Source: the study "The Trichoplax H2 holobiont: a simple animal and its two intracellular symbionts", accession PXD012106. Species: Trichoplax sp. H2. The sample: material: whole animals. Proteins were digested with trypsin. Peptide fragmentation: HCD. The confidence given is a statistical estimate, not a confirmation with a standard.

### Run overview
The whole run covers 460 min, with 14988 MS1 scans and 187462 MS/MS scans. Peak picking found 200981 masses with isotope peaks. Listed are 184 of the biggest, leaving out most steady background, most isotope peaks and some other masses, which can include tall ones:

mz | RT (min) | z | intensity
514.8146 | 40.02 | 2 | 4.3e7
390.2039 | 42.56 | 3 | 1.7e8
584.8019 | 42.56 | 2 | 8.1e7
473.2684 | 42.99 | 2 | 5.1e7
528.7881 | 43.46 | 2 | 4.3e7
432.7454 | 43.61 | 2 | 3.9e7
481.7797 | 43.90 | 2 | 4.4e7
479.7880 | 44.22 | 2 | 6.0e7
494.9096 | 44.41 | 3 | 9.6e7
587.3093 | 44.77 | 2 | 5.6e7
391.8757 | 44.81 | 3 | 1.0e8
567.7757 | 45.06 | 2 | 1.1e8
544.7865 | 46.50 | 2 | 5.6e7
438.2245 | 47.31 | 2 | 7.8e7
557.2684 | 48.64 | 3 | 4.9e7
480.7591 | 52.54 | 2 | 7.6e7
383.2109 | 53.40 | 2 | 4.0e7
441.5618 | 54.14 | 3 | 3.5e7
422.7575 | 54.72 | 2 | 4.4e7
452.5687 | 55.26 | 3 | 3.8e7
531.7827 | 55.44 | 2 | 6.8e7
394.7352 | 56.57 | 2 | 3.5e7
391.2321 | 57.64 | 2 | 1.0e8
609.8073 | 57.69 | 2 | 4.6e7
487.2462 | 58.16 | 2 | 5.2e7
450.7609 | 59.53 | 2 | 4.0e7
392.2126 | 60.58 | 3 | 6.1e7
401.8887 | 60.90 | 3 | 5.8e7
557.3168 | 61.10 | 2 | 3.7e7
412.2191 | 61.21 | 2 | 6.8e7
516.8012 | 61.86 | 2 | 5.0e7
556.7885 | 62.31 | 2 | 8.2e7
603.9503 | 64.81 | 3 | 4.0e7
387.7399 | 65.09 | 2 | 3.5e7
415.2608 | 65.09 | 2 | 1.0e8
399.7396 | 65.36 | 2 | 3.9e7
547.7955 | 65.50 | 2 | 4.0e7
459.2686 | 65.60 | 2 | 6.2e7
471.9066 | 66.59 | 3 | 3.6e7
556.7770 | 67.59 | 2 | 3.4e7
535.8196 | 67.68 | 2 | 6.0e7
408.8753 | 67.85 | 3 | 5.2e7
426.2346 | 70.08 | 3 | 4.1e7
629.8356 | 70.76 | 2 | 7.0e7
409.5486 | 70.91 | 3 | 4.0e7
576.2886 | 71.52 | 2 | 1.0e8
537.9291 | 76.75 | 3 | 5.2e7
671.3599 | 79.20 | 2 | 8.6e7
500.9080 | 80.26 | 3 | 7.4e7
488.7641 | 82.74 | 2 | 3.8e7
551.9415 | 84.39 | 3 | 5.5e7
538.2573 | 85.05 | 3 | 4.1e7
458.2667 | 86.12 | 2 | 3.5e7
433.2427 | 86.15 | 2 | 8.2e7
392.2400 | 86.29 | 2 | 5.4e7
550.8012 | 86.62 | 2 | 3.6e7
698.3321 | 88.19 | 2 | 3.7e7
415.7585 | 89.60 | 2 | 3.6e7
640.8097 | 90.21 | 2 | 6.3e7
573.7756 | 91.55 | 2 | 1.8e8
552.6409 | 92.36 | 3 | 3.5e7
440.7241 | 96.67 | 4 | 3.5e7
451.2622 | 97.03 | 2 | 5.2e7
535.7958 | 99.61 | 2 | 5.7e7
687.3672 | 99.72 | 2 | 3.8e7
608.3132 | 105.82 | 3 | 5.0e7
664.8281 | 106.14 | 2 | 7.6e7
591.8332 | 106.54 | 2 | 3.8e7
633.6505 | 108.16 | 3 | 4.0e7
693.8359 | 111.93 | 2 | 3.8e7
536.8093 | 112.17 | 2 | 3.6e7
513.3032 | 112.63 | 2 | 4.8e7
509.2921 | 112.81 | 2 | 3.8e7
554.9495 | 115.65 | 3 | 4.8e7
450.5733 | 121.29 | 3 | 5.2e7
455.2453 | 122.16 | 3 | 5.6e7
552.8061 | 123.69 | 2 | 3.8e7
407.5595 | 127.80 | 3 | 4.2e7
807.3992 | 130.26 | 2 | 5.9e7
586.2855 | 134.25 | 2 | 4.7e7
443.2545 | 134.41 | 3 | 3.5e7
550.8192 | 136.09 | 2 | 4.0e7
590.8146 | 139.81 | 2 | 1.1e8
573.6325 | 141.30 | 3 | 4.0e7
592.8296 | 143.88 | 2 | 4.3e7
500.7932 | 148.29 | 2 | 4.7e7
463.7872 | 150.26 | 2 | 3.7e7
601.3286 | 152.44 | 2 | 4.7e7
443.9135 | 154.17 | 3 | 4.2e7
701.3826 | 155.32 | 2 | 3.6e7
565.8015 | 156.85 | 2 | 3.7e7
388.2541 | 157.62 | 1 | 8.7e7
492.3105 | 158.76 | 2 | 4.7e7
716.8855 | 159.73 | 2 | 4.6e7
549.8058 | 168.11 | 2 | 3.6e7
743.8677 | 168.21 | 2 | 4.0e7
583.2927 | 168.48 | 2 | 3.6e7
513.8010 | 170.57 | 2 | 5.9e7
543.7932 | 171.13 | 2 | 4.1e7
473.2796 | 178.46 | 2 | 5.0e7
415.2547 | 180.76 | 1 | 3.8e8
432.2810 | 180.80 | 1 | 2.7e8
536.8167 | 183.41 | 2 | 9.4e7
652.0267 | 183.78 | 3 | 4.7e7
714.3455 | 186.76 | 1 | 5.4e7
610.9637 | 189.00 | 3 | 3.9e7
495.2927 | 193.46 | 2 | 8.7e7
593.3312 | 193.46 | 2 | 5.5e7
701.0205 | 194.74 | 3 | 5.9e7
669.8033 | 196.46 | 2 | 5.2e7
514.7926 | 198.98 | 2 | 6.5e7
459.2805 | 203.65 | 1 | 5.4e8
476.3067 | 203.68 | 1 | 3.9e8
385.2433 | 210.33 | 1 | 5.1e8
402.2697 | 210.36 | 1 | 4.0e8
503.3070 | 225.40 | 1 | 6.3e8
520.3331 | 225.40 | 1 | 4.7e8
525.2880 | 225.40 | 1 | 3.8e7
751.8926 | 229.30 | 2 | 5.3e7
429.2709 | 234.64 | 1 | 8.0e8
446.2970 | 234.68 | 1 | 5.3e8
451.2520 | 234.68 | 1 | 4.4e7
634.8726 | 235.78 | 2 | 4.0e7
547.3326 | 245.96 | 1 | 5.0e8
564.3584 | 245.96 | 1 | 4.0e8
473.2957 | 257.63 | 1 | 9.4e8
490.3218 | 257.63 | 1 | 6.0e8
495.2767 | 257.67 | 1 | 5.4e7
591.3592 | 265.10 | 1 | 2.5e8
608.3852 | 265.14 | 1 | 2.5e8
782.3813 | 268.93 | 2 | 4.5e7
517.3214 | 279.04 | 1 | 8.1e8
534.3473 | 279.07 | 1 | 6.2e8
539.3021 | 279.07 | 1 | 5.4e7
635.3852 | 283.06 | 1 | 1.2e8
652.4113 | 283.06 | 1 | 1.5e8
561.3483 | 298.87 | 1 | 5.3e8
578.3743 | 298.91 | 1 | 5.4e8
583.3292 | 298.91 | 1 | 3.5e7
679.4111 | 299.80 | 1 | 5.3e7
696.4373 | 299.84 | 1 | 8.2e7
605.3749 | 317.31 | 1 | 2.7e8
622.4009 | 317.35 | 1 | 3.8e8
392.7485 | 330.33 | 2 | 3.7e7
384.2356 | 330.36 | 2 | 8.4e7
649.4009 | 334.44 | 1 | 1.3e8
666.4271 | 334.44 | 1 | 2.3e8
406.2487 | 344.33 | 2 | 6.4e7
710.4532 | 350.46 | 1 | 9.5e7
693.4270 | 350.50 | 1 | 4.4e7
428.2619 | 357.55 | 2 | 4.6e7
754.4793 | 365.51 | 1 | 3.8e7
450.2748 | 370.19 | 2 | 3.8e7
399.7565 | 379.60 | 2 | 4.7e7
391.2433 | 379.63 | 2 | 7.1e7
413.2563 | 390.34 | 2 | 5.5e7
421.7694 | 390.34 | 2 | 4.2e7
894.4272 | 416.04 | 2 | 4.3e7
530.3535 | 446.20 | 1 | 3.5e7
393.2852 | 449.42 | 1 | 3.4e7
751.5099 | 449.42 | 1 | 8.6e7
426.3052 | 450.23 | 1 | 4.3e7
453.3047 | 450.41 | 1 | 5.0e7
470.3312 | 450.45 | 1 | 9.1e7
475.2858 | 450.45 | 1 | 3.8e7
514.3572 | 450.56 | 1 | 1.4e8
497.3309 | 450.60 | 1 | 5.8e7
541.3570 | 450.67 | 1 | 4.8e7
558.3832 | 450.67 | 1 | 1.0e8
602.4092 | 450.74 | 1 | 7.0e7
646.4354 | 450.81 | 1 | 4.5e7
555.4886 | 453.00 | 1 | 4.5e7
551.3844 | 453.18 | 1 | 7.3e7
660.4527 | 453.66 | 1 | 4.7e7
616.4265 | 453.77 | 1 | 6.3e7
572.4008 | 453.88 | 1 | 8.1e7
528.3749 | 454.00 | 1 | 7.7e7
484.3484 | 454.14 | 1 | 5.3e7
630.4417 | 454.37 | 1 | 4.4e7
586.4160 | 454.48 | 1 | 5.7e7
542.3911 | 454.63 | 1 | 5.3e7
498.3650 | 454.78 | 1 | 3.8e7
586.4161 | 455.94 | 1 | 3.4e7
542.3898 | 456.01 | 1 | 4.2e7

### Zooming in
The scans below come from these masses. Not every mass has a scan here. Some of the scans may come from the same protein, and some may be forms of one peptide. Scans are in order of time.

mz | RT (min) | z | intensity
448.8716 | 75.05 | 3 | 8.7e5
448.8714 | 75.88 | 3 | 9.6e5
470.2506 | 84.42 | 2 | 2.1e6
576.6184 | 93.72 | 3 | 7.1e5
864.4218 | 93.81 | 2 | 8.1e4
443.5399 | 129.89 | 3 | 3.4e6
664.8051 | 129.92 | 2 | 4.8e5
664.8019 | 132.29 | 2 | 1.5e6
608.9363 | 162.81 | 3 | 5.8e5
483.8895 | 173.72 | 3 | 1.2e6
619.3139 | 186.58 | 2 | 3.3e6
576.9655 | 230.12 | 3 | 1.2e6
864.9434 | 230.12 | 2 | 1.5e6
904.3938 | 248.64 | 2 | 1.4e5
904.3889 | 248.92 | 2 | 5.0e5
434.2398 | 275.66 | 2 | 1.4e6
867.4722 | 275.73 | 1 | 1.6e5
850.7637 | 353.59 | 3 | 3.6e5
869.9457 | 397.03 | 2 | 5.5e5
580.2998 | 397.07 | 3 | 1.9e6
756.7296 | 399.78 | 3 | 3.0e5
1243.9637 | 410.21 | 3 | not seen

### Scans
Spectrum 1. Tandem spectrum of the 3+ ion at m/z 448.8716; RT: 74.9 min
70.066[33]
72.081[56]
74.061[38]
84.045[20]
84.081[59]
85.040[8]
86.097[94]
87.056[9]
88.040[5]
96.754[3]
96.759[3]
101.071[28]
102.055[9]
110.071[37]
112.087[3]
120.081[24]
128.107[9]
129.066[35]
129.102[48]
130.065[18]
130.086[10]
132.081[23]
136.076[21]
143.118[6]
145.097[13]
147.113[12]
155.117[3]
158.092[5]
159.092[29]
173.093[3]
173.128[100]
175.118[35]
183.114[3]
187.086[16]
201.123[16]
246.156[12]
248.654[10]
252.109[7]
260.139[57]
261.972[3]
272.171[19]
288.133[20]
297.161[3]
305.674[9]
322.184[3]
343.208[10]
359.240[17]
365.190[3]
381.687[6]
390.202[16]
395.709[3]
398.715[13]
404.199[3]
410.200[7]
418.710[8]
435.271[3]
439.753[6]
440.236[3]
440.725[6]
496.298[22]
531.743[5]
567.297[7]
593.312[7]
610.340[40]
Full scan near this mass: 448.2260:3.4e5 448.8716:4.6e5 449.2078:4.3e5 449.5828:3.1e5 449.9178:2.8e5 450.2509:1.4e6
Annotation:
ion	m/z
immonium P	70.066
immonium V	72.081
a1	74.061
immonium E-H2O	84.045
immonium D	88.040
immonium E	102.055
immonium H	110.071
immonium R-NH3	112.087
y1-NH3	158.092
immonium W	159.092
a2	173.128
y1	175.118
b2-H2O	183.114
b2	201.123
y2	272.171
y3	343.208
y5	567.297
Peptide: TVEDWM[Oxidation]SHAPR
ID confidence: firm
Runners-up: n/a

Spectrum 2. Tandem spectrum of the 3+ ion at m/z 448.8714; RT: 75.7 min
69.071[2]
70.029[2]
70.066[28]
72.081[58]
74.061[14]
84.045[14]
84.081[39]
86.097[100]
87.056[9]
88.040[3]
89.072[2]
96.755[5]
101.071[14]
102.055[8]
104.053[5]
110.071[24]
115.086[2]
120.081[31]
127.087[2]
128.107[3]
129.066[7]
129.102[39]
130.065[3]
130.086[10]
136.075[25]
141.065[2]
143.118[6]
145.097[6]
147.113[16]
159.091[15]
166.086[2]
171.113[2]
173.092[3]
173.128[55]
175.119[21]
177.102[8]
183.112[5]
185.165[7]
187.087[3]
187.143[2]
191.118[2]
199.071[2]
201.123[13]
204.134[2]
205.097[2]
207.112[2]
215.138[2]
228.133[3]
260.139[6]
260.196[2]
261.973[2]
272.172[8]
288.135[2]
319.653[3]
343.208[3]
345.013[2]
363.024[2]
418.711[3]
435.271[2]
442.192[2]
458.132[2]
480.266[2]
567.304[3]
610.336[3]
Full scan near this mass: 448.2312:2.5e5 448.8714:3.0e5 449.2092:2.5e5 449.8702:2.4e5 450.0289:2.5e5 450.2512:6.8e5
The same precursor as scan 1. Recurring here: scan 1's b2, y1, y2, y3 and y5.
Annotation:
ion	m/z
immonium P	70.066
immonium V	72.081
a1	74.061
immonium E-H2O	84.045
immonium D	88.040
immonium E	102.055
immonium M	104.053
immonium H	110.071
immonium W	159.091
a2	173.128
y1	175.119
b2-H2O	183.112
b2	201.123
y2	272.172
y3	343.208
y4	480.266
y5	567.304
Peptide: TVEDWM[Oxidation]SHAPR
ID confidence: firm
Runners-up: n/a

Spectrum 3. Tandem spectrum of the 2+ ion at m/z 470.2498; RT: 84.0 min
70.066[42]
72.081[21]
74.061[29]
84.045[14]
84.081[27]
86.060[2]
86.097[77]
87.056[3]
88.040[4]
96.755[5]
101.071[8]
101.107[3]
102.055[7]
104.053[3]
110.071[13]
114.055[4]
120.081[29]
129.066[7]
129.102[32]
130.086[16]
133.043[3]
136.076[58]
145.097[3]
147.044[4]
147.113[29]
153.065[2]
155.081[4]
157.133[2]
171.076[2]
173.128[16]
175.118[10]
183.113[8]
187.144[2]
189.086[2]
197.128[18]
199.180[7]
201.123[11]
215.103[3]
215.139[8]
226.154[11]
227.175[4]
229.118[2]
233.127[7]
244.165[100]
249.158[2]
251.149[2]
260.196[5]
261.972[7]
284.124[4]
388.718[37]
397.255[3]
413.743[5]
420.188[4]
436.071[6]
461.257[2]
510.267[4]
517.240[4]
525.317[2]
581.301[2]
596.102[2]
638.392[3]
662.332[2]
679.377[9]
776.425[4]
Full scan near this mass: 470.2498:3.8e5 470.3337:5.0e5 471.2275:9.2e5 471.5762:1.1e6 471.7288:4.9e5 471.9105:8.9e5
Annotation:
ion	m/z
immonium P	70.066
immonium Q-NH3	84.045
immonium K-NH3	84.081
immonium L/I	86.097
immonium Q	101.071
immonium K	101.107
y1-H2O	129.102
y1-NH3	130.086
immonium Y	136.076
y1	147.113
a2	233.127
y2	260.196
y7++	388.718
internal-GYQA	420.188
internal-PGYQA	517.240
y6	679.377
y7	776.425
Peptide: YPGYQAIK
ID confidence: good
Runners-up: n/a

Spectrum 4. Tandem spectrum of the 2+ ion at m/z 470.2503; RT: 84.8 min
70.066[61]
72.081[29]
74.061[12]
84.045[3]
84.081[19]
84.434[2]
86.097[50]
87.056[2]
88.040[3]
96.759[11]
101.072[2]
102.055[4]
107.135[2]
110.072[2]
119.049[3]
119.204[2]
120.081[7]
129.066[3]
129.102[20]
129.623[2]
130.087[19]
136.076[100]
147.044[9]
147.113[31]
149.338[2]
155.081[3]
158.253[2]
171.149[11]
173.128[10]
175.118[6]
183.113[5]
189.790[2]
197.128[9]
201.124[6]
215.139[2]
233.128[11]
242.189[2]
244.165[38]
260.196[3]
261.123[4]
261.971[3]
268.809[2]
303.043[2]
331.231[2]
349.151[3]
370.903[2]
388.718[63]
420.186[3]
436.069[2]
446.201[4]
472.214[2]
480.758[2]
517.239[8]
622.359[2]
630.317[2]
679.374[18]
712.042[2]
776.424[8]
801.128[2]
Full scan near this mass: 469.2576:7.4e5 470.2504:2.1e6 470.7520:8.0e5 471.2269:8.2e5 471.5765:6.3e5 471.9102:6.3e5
The same precursor as scan 3. Shared peaks include scan 3's y1, y2, y6, y7 and y7++.
Annotation:
ion	m/z
immonium P	70.066
immonium Q-NH3	84.045
immonium K-NH3	84.081
immonium L/I	86.097
immonium Q	101.072
y1-H2O	129.102
y1-NH3	130.087
immonium Y	136.076
y1	147.113
internal-PG	155.081
a2	233.128
y2	260.196
b2	261.123
y3	331.231
internal-GYQ	349.151
y7++	388.718
internal-GYQA	420.186
internal-PGYQ	446.201
internal-PGYQA	517.239
y5	622.359
y6	679.374
y7	776.424
Peptide: YPGYQAIK
ID confidence: firm
Runners-up: n/a

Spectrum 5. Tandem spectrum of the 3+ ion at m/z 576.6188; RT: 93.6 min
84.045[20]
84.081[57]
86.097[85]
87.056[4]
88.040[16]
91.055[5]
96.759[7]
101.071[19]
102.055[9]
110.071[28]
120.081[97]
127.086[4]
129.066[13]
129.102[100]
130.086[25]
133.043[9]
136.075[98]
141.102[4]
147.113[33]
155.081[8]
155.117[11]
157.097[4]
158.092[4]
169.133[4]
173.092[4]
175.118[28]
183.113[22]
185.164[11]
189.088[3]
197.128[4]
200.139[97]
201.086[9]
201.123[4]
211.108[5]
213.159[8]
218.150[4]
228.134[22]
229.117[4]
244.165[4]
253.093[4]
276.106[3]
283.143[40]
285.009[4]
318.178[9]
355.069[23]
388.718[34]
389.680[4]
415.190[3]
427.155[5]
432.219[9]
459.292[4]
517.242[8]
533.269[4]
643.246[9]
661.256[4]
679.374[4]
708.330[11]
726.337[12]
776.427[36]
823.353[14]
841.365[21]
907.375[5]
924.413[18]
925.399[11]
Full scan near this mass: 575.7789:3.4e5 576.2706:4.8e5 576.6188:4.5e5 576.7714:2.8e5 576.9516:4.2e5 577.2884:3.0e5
Compared with scan 4, this peptide measures about 788.35 Da heavier. Shared peaks include that scan's y1, y6, y7 and y7++.
Annotation:
ion	m/z
immonium Q-NH3	84.045
immonium K-NH3	84.081
immonium L/I	86.097
immonium D	88.040
immonium Q	101.071
immonium H	110.071
immonium F	120.081
y1-H2O	129.102
y1-NH3	130.086
immonium Y	136.075
y1	147.113
y7++	388.718
b4	427.155
y4	459.292
internal-PGYQA	517.242
b6-H2O	643.246
b6	661.256
y6	679.374
y7	776.427
Peptide: SSHDSFKYPGYQAIK
ID confidence: good
Runners-up: n/a
Looks chimeric with: NLTDFENNGK (2+, m/z 576.27): b2 228.134, y3 318.178, y4 432.219, y6 708.330, y7 823.353

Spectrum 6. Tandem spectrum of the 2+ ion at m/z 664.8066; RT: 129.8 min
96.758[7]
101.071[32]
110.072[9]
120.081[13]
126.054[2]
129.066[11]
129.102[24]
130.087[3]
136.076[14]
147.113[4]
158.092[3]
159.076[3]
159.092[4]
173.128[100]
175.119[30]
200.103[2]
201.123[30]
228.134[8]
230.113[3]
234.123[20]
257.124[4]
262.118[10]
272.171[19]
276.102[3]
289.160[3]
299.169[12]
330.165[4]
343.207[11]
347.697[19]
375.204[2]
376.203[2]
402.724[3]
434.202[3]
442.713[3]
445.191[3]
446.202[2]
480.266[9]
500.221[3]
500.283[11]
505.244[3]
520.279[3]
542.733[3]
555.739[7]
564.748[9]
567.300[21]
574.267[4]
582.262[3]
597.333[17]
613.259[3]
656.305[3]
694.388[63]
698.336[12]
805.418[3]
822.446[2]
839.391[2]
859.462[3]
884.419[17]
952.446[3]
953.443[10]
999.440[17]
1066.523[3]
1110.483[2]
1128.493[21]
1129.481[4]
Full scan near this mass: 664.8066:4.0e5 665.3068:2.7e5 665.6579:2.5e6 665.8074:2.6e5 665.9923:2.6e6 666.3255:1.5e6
Relative to scan 2, this peptide measures about 15.99 Da lighter. Shared peaks include that scan's b2, y1, y2, y3, y4 and y5.
Annotation:
ion	m/z
immonium H	110.072
y1-NH3	158.092
immonium W	159.092
a2	173.128
y1	175.119
b2	201.123
y2	272.171
b3	330.165
y3	343.207
y7-NH3++	434.202
y7++	442.713
b4	445.191
y4	480.266
y8++	500.221
y9-H2O++	555.739
y9++	564.748
y5	567.300
b5-H2O	613.259
y6	698.336
y7	884.419
y8	999.440
y9-H2O	1110.483
y9	1128.493
Peptide: TVEDWMSHAPR
ID confidence: firm
Runners-up: n/a

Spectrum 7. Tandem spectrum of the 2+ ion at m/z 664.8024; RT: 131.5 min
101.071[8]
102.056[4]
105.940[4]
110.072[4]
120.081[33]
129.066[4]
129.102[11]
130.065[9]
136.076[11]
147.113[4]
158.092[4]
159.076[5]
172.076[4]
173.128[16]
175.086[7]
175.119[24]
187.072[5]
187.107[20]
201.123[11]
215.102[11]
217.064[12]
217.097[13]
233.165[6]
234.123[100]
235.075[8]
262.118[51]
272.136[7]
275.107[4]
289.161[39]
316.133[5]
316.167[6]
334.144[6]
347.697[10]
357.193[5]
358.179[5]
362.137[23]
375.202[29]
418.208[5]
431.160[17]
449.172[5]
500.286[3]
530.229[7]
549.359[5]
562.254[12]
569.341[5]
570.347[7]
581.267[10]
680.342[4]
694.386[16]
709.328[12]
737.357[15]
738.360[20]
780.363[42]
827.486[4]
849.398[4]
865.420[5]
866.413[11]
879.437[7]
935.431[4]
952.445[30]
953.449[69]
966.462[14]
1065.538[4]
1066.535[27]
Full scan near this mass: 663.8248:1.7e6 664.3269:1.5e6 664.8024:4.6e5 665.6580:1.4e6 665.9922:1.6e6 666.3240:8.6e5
Annotation:
ion	m/z
immonium F	120.081
y1-NH3	158.092
y1	175.119
a2	187.107
b2	215.102
y2-NH3	272.136
y2	289.161
a3	334.144
b3	362.137
b4-H2O	431.160
b4	449.172
b5-H2O	530.229
y5	562.254
y6	709.328
y7	780.363
y8	879.437
y9	966.462
Peptide: DVM[Oxidation]SVAFSADNR picked at isotope +1
ID confidence: good
Runners-up: n/a

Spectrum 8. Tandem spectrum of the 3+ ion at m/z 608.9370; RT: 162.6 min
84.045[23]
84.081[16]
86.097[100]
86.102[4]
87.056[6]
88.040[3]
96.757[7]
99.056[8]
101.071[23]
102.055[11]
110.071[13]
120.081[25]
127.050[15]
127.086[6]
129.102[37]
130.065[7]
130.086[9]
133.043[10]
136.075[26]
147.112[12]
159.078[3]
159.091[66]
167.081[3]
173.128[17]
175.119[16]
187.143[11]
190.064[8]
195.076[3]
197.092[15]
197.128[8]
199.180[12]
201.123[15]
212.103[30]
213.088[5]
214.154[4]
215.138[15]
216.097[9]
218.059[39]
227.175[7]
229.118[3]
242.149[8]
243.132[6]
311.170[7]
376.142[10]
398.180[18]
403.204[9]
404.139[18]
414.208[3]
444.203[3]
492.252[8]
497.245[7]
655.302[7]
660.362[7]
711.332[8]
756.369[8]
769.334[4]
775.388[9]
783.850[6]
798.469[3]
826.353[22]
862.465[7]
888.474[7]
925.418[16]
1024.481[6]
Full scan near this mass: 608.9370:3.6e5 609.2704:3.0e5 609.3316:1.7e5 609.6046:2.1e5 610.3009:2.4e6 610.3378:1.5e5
Annotation:
ion	m/z
immonium N	87.056
immonium D	88.040
immonium H	110.071
a1	133.043
immonium W	159.091
y1	175.119
a2	190.064
b2	218.059
a3	376.142
internal-WPN	398.180
y3	403.204
b3	404.139
y5	655.302
y12++	711.332
y6	769.334
y7	826.353
y8	925.418
y9	1024.481
Peptide: C[Carbamidomethyl]GWPNWVVGNHDNNR
ID confidence: firm
Runners-up: n/a

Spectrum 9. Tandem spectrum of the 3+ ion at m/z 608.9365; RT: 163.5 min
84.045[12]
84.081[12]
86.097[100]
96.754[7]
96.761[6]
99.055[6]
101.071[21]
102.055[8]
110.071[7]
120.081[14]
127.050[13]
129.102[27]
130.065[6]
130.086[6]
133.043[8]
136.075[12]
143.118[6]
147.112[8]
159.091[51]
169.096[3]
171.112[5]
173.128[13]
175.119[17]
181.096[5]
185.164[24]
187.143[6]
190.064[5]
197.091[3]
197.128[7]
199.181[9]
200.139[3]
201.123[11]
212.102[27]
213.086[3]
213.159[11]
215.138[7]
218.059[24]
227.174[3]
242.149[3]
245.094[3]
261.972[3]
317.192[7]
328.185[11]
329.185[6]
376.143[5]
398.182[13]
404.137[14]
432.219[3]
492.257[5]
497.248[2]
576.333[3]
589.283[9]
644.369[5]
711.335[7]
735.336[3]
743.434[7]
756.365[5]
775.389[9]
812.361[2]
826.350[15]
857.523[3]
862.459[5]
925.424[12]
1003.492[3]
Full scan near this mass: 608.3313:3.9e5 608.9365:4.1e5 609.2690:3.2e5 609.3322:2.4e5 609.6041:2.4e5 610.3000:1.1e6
The same precursor as scan 8. The peaks in common include scan 8's b2, b3, y1, y7, y8 and y12++.
Annotation:
ion	m/z
immonium H	110.071
a1	133.043
immonium W	159.091
y1	175.119
a2	190.064
b2	218.059
a3	376.143
internal-WPN	398.182
b3	404.137
internal-PNWV	497.248
y12++	711.335
y7	826.350
y8	925.424
Peptide: C[Carbamidomethyl]GWPNWVVGNHDNNR
ID confidence: good
Runners-up: n/a
Looks chimeric with: M[Oxidation]PNIVLVDAAR (2+, m/z 607.83): b2 245.094, y3 317.192, y4 432.219, y6 644.369, y7 743.434

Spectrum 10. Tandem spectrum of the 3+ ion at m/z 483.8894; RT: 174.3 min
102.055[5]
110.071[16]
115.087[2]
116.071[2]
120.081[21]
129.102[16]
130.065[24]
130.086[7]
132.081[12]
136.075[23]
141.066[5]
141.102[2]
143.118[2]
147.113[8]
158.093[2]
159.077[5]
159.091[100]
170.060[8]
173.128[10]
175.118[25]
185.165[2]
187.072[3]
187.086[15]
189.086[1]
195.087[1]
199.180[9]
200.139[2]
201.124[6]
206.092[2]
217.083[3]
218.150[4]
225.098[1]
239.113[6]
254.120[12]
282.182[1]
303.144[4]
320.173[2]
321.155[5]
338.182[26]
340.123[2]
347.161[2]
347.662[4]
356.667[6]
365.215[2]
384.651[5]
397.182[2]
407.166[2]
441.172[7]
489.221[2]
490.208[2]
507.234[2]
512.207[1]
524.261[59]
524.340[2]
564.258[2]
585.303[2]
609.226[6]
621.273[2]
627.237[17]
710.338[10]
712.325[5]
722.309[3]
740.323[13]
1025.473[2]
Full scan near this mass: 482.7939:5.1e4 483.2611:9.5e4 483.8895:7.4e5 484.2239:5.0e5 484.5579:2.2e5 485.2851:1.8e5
Annotation:
ion	m/z
immonium H	110.071
immonium Y	136.075
y1-NH3	158.093
a2	159.077
immonium W	159.091
y1	175.118
b2	187.072
internal-DT-CO	189.086
internal-DT	217.083
internal-HS	225.098
internal-TH	239.113
y3-NH3++	254.120
y2-H2O	320.173
y2-NH3	321.155
y2	338.182
internal-HSD	340.123
y4-NH3++	347.161
b4-H2O	407.166
internal-DTHS	441.172
y3-NH3	507.234
b5	512.207
y3	524.261
b6-H2O	609.226
b6	627.237
y4	710.338
a7	712.325
b7-H2O	722.309
b7	740.323
y7	1025.473
Peptide: ADTHSDLWWYR
ID confidence: firm
Runners-up: n/a

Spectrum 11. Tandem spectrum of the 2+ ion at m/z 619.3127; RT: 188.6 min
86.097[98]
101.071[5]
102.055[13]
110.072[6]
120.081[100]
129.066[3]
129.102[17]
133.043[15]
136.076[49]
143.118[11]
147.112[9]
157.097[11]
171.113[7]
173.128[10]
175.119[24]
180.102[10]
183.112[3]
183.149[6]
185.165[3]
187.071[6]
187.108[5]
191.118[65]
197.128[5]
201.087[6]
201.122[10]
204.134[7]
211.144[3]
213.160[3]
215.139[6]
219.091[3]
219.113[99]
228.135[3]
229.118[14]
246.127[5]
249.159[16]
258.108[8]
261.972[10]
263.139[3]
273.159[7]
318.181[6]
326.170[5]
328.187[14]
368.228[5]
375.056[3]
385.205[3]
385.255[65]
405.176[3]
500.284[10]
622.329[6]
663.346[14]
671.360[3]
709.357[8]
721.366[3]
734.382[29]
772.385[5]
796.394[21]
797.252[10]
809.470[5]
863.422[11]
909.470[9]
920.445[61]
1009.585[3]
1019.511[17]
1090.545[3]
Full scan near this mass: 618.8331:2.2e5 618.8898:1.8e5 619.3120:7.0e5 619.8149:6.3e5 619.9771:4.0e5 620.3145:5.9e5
Annotation:
ion	m/z
immonium L/I	86.097
immonium E	102.055
immonium F	120.081
internal-VG-CO	129.102
immonium Y	136.076
internal-AV-CO	143.118
internal-VG	157.097
internal-AV	171.113
y1	175.119
internal-PI-CO	183.149
internal-GE	187.071
a2	191.118
internal-EA	201.087
internal-PI	211.144
b2	219.113
internal-AVG	228.135
internal-GEA	258.108
b3	318.181
internal-N[Deamidated]PI	326.170
y3-NH3	368.228
y3	385.255
y4	500.284
y5	663.346
y6	734.382
y7	863.422
y8	920.445
y9	1019.511
y10	1090.545
Peptide: FAVGEAYN[Deamidated]PIR
ID confidence: firm
Runners-up: n/a

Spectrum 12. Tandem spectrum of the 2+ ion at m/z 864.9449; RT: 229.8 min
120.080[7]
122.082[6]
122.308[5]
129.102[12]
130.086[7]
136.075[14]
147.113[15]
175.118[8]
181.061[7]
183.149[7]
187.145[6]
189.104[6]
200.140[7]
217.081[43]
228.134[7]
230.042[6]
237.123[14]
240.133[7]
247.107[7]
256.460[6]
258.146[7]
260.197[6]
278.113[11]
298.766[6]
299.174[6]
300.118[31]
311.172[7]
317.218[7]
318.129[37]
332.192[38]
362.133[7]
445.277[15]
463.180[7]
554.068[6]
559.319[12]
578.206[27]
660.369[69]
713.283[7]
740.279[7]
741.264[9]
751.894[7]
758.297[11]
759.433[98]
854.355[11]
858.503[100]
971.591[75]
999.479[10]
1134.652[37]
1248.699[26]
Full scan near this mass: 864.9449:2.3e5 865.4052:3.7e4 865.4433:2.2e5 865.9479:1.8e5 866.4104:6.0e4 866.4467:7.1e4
Annotation:
ion	m/z
y1-H2O	129.102
y1-NH3	130.086
immonium Y	136.075
y1	147.113
internal-NL-CO	200.140
b2	217.081
internal-NL	228.134
y2-NH3	258.146
internal-YN	278.113
internal-LGQ	299.174
b3-H2O	300.118
b3	318.129
y3	332.192
y4	445.277
b4-H2O	463.180
y5	559.319
b5-NH3	578.206
y6	660.369
b6-H2O	740.279
b6-NH3	741.264
b6	758.297
y7	759.433
b7-NH3	854.355
y8	858.503
y9	971.591
y10	1134.652
y11	1248.699
Peptide: TDTYNYLVVTNLGQK
ID confidence: firm
Runners-up: n/a

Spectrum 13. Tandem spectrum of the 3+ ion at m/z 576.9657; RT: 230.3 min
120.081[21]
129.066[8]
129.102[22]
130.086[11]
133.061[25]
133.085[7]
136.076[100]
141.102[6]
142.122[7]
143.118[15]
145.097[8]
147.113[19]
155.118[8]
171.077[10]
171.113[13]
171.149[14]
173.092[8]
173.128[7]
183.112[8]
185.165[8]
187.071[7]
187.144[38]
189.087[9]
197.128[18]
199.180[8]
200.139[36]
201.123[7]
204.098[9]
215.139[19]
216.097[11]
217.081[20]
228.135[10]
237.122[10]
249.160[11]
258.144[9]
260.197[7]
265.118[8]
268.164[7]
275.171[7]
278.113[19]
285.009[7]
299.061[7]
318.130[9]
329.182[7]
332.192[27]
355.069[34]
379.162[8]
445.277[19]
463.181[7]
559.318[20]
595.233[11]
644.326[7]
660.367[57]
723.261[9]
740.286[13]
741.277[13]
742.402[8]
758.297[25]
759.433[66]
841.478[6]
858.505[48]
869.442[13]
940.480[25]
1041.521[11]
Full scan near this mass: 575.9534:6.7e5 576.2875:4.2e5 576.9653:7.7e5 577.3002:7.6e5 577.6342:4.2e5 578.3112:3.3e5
Same neutral mass as scan 12, at another charge and at about the same time. Recurring here: scan 12's b6, y1, y3, y4, y5, y6, y7 and y8.
Annotation:
ion	m/z
y1-H2O	129.102
y1-NH3	130.086
immonium Y	136.076
internal-LG-CO	143.118
y1	147.113
internal-LG	171.113
internal-VT-CO	173.128
internal-VT-H2O	183.112
a2	189.087
internal-NL-CO	200.139
internal-VT	201.123
internal-TN	216.097
b2	217.081
internal-NL	228.135
internal-TY-CO	237.122
y2-NH3	258.144
internal-TY	265.118
y2	275.171
internal-YN	278.113
b3	318.130
internal-TNL	329.182
y3	332.192
internal-TYN	379.162
y4	445.277
b4-H2O	463.181
y5	559.318
b5	595.233
y6	660.367
b6-H2O	740.286
b6-NH3	741.277
y7-NH3	742.402
b6	758.297
y7	759.433
y8-NH3	841.478
y8	858.505
Peptide: TDTYNYLVVTNLGQK
ID confidence: firm
Runners-up: n/a

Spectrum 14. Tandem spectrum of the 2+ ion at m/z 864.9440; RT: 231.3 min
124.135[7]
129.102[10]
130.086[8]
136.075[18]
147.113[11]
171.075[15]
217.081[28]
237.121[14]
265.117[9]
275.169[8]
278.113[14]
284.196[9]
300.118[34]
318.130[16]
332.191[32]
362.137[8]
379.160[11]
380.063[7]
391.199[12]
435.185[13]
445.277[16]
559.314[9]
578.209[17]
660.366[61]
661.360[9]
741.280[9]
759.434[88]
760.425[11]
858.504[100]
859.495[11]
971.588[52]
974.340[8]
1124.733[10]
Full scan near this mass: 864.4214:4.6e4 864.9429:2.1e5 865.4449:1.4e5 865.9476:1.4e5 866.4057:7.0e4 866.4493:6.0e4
The same precursor as scan 12, but 2 min later. Shared peaks include that scan's y1, y3, y4, y5, y6, y7, y8 and y9.
Annotation:
ion	m/z
y1-H2O	129.102
y1-NH3	130.086
immonium Y	136.075
y1	147.113
b2	217.081
internal-TY-CO	237.121
internal-TY	265.117
y2	275.169
internal-YN	278.113
b3-H2O	300.118
b3	318.130
y3	332.191
internal-TYN	379.160
internal-NYL	391.199
y4	445.277
y5	559.314
b5-NH3	578.209
y6	660.366
b6-NH3	741.280
y7	759.434
y8	858.504
y9	971.588
Peptide: TDTYNYLVVTNLGQK
ID confidence: firm
Runners-up: n/a

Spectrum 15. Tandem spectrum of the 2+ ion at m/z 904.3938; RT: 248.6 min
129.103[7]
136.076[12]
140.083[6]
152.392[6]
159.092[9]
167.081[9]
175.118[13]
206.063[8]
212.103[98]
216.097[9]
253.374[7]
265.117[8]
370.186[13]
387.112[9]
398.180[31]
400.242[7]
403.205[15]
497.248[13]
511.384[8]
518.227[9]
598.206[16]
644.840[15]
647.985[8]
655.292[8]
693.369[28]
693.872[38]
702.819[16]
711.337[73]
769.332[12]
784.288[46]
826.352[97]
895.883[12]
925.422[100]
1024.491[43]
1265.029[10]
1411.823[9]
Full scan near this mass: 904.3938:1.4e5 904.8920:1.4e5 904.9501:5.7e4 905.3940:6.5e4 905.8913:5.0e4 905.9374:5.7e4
Compared with scan 9, this peptide measures about 17.01 Da lighter. Recurring here: scan 9's y1, y7, y8 and y12++. Moved by the same mass: that scan's b3 to 387.112.
Annotation:
ion	m/z
immonium W	159.092
y1	175.118
internal-PN	212.103
b3	387.112
internal-WPN	398.180
y3	403.205
internal-PNWV	497.248
y4	518.227
b5	598.206
y5	655.292
y12-NH3++	702.819
y12++	711.337
y6	769.332
b6	784.288
y7	826.352
p-NH3++	895.883
y8	925.422
y9	1024.491
Peptide: C[Pyro-carbamidomethyl]GWPNWVVGNHDNNR
ID confidence: fair
Runners-up: n/a

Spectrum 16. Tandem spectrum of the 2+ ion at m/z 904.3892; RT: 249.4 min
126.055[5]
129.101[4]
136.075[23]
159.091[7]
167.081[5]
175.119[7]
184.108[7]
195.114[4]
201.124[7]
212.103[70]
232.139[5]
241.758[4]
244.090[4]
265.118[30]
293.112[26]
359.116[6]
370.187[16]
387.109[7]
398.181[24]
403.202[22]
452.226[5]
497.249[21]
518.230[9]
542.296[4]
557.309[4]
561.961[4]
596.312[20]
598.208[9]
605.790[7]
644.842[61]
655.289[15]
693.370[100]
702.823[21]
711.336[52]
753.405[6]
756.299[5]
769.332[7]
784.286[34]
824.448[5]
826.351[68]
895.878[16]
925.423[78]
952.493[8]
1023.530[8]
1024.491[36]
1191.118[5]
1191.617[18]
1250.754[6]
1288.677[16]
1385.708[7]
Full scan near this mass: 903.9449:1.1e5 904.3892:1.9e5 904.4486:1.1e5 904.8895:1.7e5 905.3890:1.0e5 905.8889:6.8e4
Compared with scan 9, the neutral mass is about 17.02 Da lighter. The peaks in common include that scan's y1, y7, y8 and y12++. Moved by the same mass: that scan's b3 to 387.109.
Annotation:
ion	m/z
immonium W	159.091
y1	175.119
internal-PN-CO	184.108
internal-PN	212.103
a3	359.116
b3	387.109
internal-WPN	398.181
y3	403.202
internal-PNWV	497.249
y4	518.230
b5	598.208
y10++	605.790
y5	655.289
y12-NH3++	702.823
y12++	711.336
y6	769.332
b6	784.286
y7	826.351
p-NH3++	895.878
y8	925.423
y9	1024.491
Peptide: C[Pyro-carbamidomethyl]GWPNWVVGNHDNNR
ID confidence: fair
Runners-up: n/a

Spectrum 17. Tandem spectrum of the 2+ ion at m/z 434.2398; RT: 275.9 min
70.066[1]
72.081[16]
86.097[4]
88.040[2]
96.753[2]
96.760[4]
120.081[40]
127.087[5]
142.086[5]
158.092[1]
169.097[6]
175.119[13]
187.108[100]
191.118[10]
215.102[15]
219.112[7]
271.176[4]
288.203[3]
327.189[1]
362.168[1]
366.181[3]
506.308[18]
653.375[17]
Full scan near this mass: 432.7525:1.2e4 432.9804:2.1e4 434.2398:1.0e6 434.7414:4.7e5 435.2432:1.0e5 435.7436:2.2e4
Annotation:
ion	m/z
immonium V	72.081
immonium L/I	86.097
a1	88.040
immonium F	120.081
y1-NH3	158.092
y1	175.119
a2	187.108
internal-FA-CO	191.118
b2	215.102
internal-FA	219.112
y2-NH3	271.176
y2	288.203
y5++	327.189
b3	362.168
internal-FAF	366.181
y4	506.308
y5	653.375
Peptide: DVFAFLR
ID confidence: good
Runners-up: n/a

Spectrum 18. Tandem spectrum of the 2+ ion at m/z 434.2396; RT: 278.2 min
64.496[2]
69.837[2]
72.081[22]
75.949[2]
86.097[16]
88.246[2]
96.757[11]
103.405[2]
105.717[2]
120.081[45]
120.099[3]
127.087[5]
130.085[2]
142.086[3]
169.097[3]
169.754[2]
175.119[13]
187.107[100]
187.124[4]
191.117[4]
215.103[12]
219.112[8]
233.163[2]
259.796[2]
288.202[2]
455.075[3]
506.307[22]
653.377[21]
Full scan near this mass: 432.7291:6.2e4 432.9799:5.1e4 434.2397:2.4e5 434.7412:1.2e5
Same precursor as scan 17, but 2 min later. Recurring here: that scan's b2, y1, y2, y4 and y5.
Annotation:
ion	m/z
immonium V	72.081
immonium L/I	86.097
immonium F	120.081
y1	175.119
a2	187.107
internal-FA-CO	191.117
b2	215.103
internal-FA	219.112
y2	288.202
y4	506.307
y5	653.377
Peptide: DVFAFLR
ID confidence: good
Runners-up: n/a

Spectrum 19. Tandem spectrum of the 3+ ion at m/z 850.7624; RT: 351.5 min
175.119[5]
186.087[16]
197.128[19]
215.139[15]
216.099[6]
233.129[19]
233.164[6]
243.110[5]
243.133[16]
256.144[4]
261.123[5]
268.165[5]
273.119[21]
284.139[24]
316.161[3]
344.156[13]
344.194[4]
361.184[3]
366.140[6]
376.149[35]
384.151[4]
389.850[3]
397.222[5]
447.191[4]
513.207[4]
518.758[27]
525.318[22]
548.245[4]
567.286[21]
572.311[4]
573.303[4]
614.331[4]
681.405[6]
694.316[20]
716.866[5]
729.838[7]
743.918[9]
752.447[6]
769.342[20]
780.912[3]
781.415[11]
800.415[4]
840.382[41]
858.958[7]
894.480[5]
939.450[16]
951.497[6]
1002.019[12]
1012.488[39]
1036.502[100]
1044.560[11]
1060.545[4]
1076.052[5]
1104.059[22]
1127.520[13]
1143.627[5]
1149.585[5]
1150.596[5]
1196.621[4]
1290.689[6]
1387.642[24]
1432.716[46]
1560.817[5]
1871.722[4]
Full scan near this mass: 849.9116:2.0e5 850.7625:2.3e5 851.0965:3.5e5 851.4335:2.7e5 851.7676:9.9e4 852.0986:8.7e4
Annotation:
ion	m/z
y1	175.119
internal-AN	186.087
internal-PV	197.128
internal-TN	216.099
internal-NAG	243.110
internal-PW-CO	256.144
internal-PVA	268.165
b3	273.119
internal-PW	284.139
a4	316.161
b4	344.156
b5-NH3	384.151
internal-PWL	397.222
y9++	518.758
internal-KPWL	525.318
b6	548.245
y4	567.286
y12++	716.866
y6	769.342
y13++	780.912
y7	840.382
y15++	858.958
y16++	894.480
y8	939.450
y17++	951.497
y18++	1002.019
y9	1036.502
y20++	1104.059
y10	1149.585
y10 isotope	1150.596
y12	1432.716
y13	1560.817
Peptide: SANAGFTNAGVKPWLPVASDYQTR
ID confidence: firm
Runners-up: n/a

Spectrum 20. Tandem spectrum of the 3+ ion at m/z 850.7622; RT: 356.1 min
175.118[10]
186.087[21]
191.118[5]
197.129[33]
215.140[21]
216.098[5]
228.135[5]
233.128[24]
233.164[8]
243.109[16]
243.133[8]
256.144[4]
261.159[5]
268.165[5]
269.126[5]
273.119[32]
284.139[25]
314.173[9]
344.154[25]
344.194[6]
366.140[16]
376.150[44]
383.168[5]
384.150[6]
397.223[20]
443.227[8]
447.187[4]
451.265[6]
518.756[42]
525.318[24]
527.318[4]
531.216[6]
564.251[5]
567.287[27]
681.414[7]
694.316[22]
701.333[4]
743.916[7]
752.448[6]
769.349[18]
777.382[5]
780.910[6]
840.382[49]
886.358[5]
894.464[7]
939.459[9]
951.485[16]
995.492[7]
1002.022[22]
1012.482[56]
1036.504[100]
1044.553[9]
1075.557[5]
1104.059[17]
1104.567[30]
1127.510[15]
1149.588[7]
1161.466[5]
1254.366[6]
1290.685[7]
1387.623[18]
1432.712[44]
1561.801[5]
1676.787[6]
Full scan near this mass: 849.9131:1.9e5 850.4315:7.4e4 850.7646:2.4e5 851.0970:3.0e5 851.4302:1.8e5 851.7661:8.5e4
The same precursor as scan 19, but 5 min later. Shared peaks include scan 19's y9++, y10, y12, y13++, y16++, y17++, y18++ and y20++.
Annotation:
ion	m/z
y1	175.118
internal-AN	186.087
internal-PV	197.129
internal-TN	216.098
internal-AGV	228.135
internal-NAG	243.109
internal-PW-CO	256.144
internal-PVA	268.165
b3	273.119
internal-PW	284.139
b4	344.154
b5-H2O	383.168
b5-NH3	384.150
internal-PWL	397.223
y9++	518.756
internal-KPWL	525.318
b6-NH3	531.216
y4	567.287
y6	769.349
y13++	780.910
y7	840.382
y16++	894.464
y8	939.459
y17++	951.485
y18++	1002.022
y9	1036.504
y19++	1075.557
y20++	1104.059
y20++ isotope	1104.567
y10	1149.588
y12	1432.712
Peptide: SANAGFTNAGVKPWLPVASDYQTR
ID confidence: firm
Runners-up: n/a

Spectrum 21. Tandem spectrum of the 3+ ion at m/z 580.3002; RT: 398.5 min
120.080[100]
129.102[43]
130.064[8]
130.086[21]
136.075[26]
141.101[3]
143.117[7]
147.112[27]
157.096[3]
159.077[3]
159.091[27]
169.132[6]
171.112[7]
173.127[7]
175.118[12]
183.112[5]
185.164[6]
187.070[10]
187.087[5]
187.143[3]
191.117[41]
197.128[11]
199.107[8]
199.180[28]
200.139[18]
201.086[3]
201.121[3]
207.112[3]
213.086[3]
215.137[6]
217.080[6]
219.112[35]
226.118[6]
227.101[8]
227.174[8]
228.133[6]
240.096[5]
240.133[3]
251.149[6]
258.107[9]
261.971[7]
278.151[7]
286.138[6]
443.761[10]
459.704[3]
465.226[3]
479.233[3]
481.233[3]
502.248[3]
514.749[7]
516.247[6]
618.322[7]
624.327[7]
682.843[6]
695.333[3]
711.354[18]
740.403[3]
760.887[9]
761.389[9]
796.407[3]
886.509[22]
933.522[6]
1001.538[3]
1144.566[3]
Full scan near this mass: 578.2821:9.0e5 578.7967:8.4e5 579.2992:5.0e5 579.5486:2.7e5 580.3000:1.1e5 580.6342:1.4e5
Against scan 11, this peptide measures about 501.27 Da heavier. The peaks in common include that scan's b2. Shifted by that mass: that scan's y3 to 886.509 (y7 here), y4 to 1001.538 (y8 here).
Annotation:
ion	m/z
immonium F	120.080
y1-H2O	129.102
y1-NH3	130.086
immonium Y	136.075
internal-AV-CO	143.117
y1	147.112
internal-VG	157.096
internal-GE-CO	159.077
internal-AV	171.112
internal-GE	187.070
a2	191.117
internal-EA	201.086
internal-N[Deamidated]P	213.086
b2	219.112
internal-AVG	228.133
internal-GEA-H2O	240.096
internal-GEA	258.107
y2	278.151
internal-VGE	286.138
y7++	443.761
y10++	618.322
y11++	682.843
y12++	711.354
internal-PIREIM	740.403
y13++	760.887
y13++ isotope	761.389
y14++	796.407
y7	886.509
y8	1001.538
Peptide: FAVGEAYN[Deamidated]PIREIMK
ID confidence: firm
Runners-up: n/a

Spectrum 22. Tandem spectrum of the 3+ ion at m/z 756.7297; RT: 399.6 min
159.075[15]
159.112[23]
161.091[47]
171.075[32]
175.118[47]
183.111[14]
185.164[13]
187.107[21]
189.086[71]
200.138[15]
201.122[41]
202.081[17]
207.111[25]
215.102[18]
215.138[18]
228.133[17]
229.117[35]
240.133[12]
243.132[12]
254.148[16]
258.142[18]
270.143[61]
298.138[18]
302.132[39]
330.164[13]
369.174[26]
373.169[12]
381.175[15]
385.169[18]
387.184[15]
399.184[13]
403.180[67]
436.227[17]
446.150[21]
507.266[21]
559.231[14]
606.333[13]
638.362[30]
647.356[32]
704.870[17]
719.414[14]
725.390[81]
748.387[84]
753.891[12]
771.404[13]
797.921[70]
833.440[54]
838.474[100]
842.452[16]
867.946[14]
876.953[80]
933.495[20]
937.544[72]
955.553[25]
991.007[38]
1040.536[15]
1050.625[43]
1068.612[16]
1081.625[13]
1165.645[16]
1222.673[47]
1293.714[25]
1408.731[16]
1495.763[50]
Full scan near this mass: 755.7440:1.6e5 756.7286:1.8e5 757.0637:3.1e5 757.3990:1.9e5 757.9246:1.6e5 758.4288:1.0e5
Annotation:
ion	m/z
internal-SA	159.075
internal-SV-CO	159.112
a2	161.091
b2-H2O	171.075
y1	175.118
internal-LS-H2O	183.111
internal-SV	187.107
b2	189.086
internal-LS	201.122
internal-VD	215.102
internal-DL	229.117
internal-SAV-H2O	240.133
internal-SAV	258.142
b3-H2O	270.143
internal-SVD	302.132
internal-AVSD	373.169
b4-H2O	385.169
internal-DLSA	387.184
b4	403.180
y5	638.362
y12++	647.356
y13++	704.870
y6	725.390
y14++	748.387
y15++	797.921
y16++	833.440
y7	838.474
y17-H2O++	867.946
y17++	876.953
y18++	933.495
y8	937.544
y19++	991.007
y20++	1040.536
y9	1050.625
y10	1165.645
y11	1222.673
y12	1293.714
y13	1408.731
y14	1495.763
Peptide: TSVDLSAVSDAGDIVLSSTFKR
ID confidence: firm
Runners-up: n/a

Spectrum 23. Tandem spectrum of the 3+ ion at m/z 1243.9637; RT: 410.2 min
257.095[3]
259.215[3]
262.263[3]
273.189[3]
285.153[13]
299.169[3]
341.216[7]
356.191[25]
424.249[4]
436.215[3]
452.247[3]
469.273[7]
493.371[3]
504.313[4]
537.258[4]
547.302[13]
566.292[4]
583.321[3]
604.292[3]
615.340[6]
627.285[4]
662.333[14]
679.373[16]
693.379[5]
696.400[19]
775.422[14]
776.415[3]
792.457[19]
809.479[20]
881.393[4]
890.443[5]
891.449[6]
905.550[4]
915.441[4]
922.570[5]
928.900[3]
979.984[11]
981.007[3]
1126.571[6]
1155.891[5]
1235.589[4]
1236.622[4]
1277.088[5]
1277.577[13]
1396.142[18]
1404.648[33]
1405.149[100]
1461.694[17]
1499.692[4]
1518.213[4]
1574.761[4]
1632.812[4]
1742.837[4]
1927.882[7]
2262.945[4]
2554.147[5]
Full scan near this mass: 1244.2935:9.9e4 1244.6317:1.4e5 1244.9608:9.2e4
Annotation:
ion	m/z
b3	285.153
internal-NAI	299.169
internal-INL	341.216
b4	356.191
b5-NH3	452.247
b5	469.273
y5	547.302
b6-NH3	566.292
b6	583.321
y6	662.333
b7-NH3	679.373
b7	696.400
y7	775.422
b8-NH3	792.457
b8	809.479
y8	890.443
y8 isotope	891.449
b9-NH3	905.550
b9	922.570
y10	1126.571
y11-H2O	1236.622
y22++	1277.088
y25-NH3++	1396.142
y25++	1404.648
y25++ isotope	1405.149
y13	1499.692
y17	1927.882
Peptide: AVNAINLLLPGTPTTYYGEEINMQHVDIDLSEAK
ID confidence: good
Runners-up: n/a

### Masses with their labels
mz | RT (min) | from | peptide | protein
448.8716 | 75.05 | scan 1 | TVEDWM[Oxidation]SHAPR | Glycosyl hydrolase family 13 catalytic domain-containing protein (B3RKN9)
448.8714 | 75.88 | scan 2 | TVEDWM[Oxidation]SHAPR | Glycosyl hydrolase family 13 catalytic domain-containing protein (B3RKN9)
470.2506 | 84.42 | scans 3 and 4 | YPGYQAIK | Glycosyl hydrolase family 13 catalytic domain-containing protein (B3RKN9)
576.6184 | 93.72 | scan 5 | SSHDSFKYPGYQAIK | Glycosyl hydrolase family 13 catalytic domain-containing protein (B3RKN9)
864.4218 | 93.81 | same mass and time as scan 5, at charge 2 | SSHDSFKYPGYQAIK | Glycosyl hydrolase family 13 catalytic domain-containing protein (B3RKN9)
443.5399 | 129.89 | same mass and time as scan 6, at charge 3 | TVEDWMSHAPR | Glycosyl hydrolase family 13 catalytic domain-containing protein (B3RKN9)
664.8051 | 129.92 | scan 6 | TVEDWMSHAPR | Glycosyl hydrolase family 13 catalytic domain-containing protein (B3RKN9)
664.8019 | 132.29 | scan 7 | DVM[Oxidation]SVAFSADNR picked at isotope +1 | Small ribosomal subunit protein RACK1 (B3RW27)
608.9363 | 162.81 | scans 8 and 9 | C[Carbamidomethyl]GWPNWVVGNHDNNR | Glycosyl hydrolase family 13 catalytic domain-containing protein (B3RKN9)
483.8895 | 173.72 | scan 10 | ADTHSDLWWYR | Glycosyl hydrolase family 13 catalytic domain-containing protein (B3RKN9)
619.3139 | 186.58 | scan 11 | FAVGEAYN[Deamidated]PIR | Glycosyl hydrolase family 13 catalytic domain-containing protein (B3RKN9)
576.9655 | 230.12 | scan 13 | TDTYNYLVVTNLGQK | Glycosyl hydrolase family 13 catalytic domain-containing protein (B3RKN9)
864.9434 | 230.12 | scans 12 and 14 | TDTYNYLVVTNLGQK | Glycosyl hydrolase family 13 catalytic domain-containing protein (B3RKN9)
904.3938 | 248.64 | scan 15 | C[Pyro-carbamidomethyl]GWPNWVVGNHDNNR (uncertain) | Glycosyl hydrolase family 13 catalytic domain-containing protein (B3RKN9), if the peptide is right
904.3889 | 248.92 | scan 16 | C[Pyro-carbamidomethyl]GWPNWVVGNHDNNR (uncertain) | Glycosyl hydrolase family 13 catalytic domain-containing protein (B3RKN9), if the peptide is right
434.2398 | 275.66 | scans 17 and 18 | DVFAFLR | Glycosyl hydrolase family 13 catalytic domain-containing protein (B3RKN9)
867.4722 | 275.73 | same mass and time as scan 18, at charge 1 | DVFAFLR | Glycosyl hydrolase family 13 catalytic domain-containing protein (B3RKN9)
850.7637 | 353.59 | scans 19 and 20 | SANAGFTNAGVKPWLPVASDYQTR | Glycosyl hydrolase family 13 catalytic domain-containing protein (B3RKN9)
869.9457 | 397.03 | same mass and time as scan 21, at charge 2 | FAVGEAYN[Deamidated]PIREIMK | Glycosyl hydrolase family 13 catalytic domain-containing protein (B3RKN9)
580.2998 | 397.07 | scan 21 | FAVGEAYN[Deamidated]PIREIMK | Glycosyl hydrolase family 13 catalytic domain-containing protein (B3RKN9)
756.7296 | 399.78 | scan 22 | TSVDLSAVSDAGDIVLSSTFKR | Glycosyl hydrolase family 13 catalytic domain-containing protein (B3RKN9)
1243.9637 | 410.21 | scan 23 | AVNAINLLLPGTPTTYYGEEINMQHVDIDLSEAK | Glycosyl hydrolase family 13 catalytic domain-containing protein (B3RKN9)

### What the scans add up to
- Scans 1, 2, 3, 4, 5, 6, 8, 9, 10, 11, 12, 13, 14, 17, 18, 19, 20, 21, 22 and 23: 12 peptides of Glycosyl hydrolase family 13 catalytic domain-containing protein (TRIADDRAFT_52838, B3RKN9, Trichoplax adhaerens). These scans cover residues 352-366, 397-422, 434-467, 495-518, 525-535, 542-556, 560-566 and 570-606 of its 629 residues. Scans 15 and 16 may belong here too.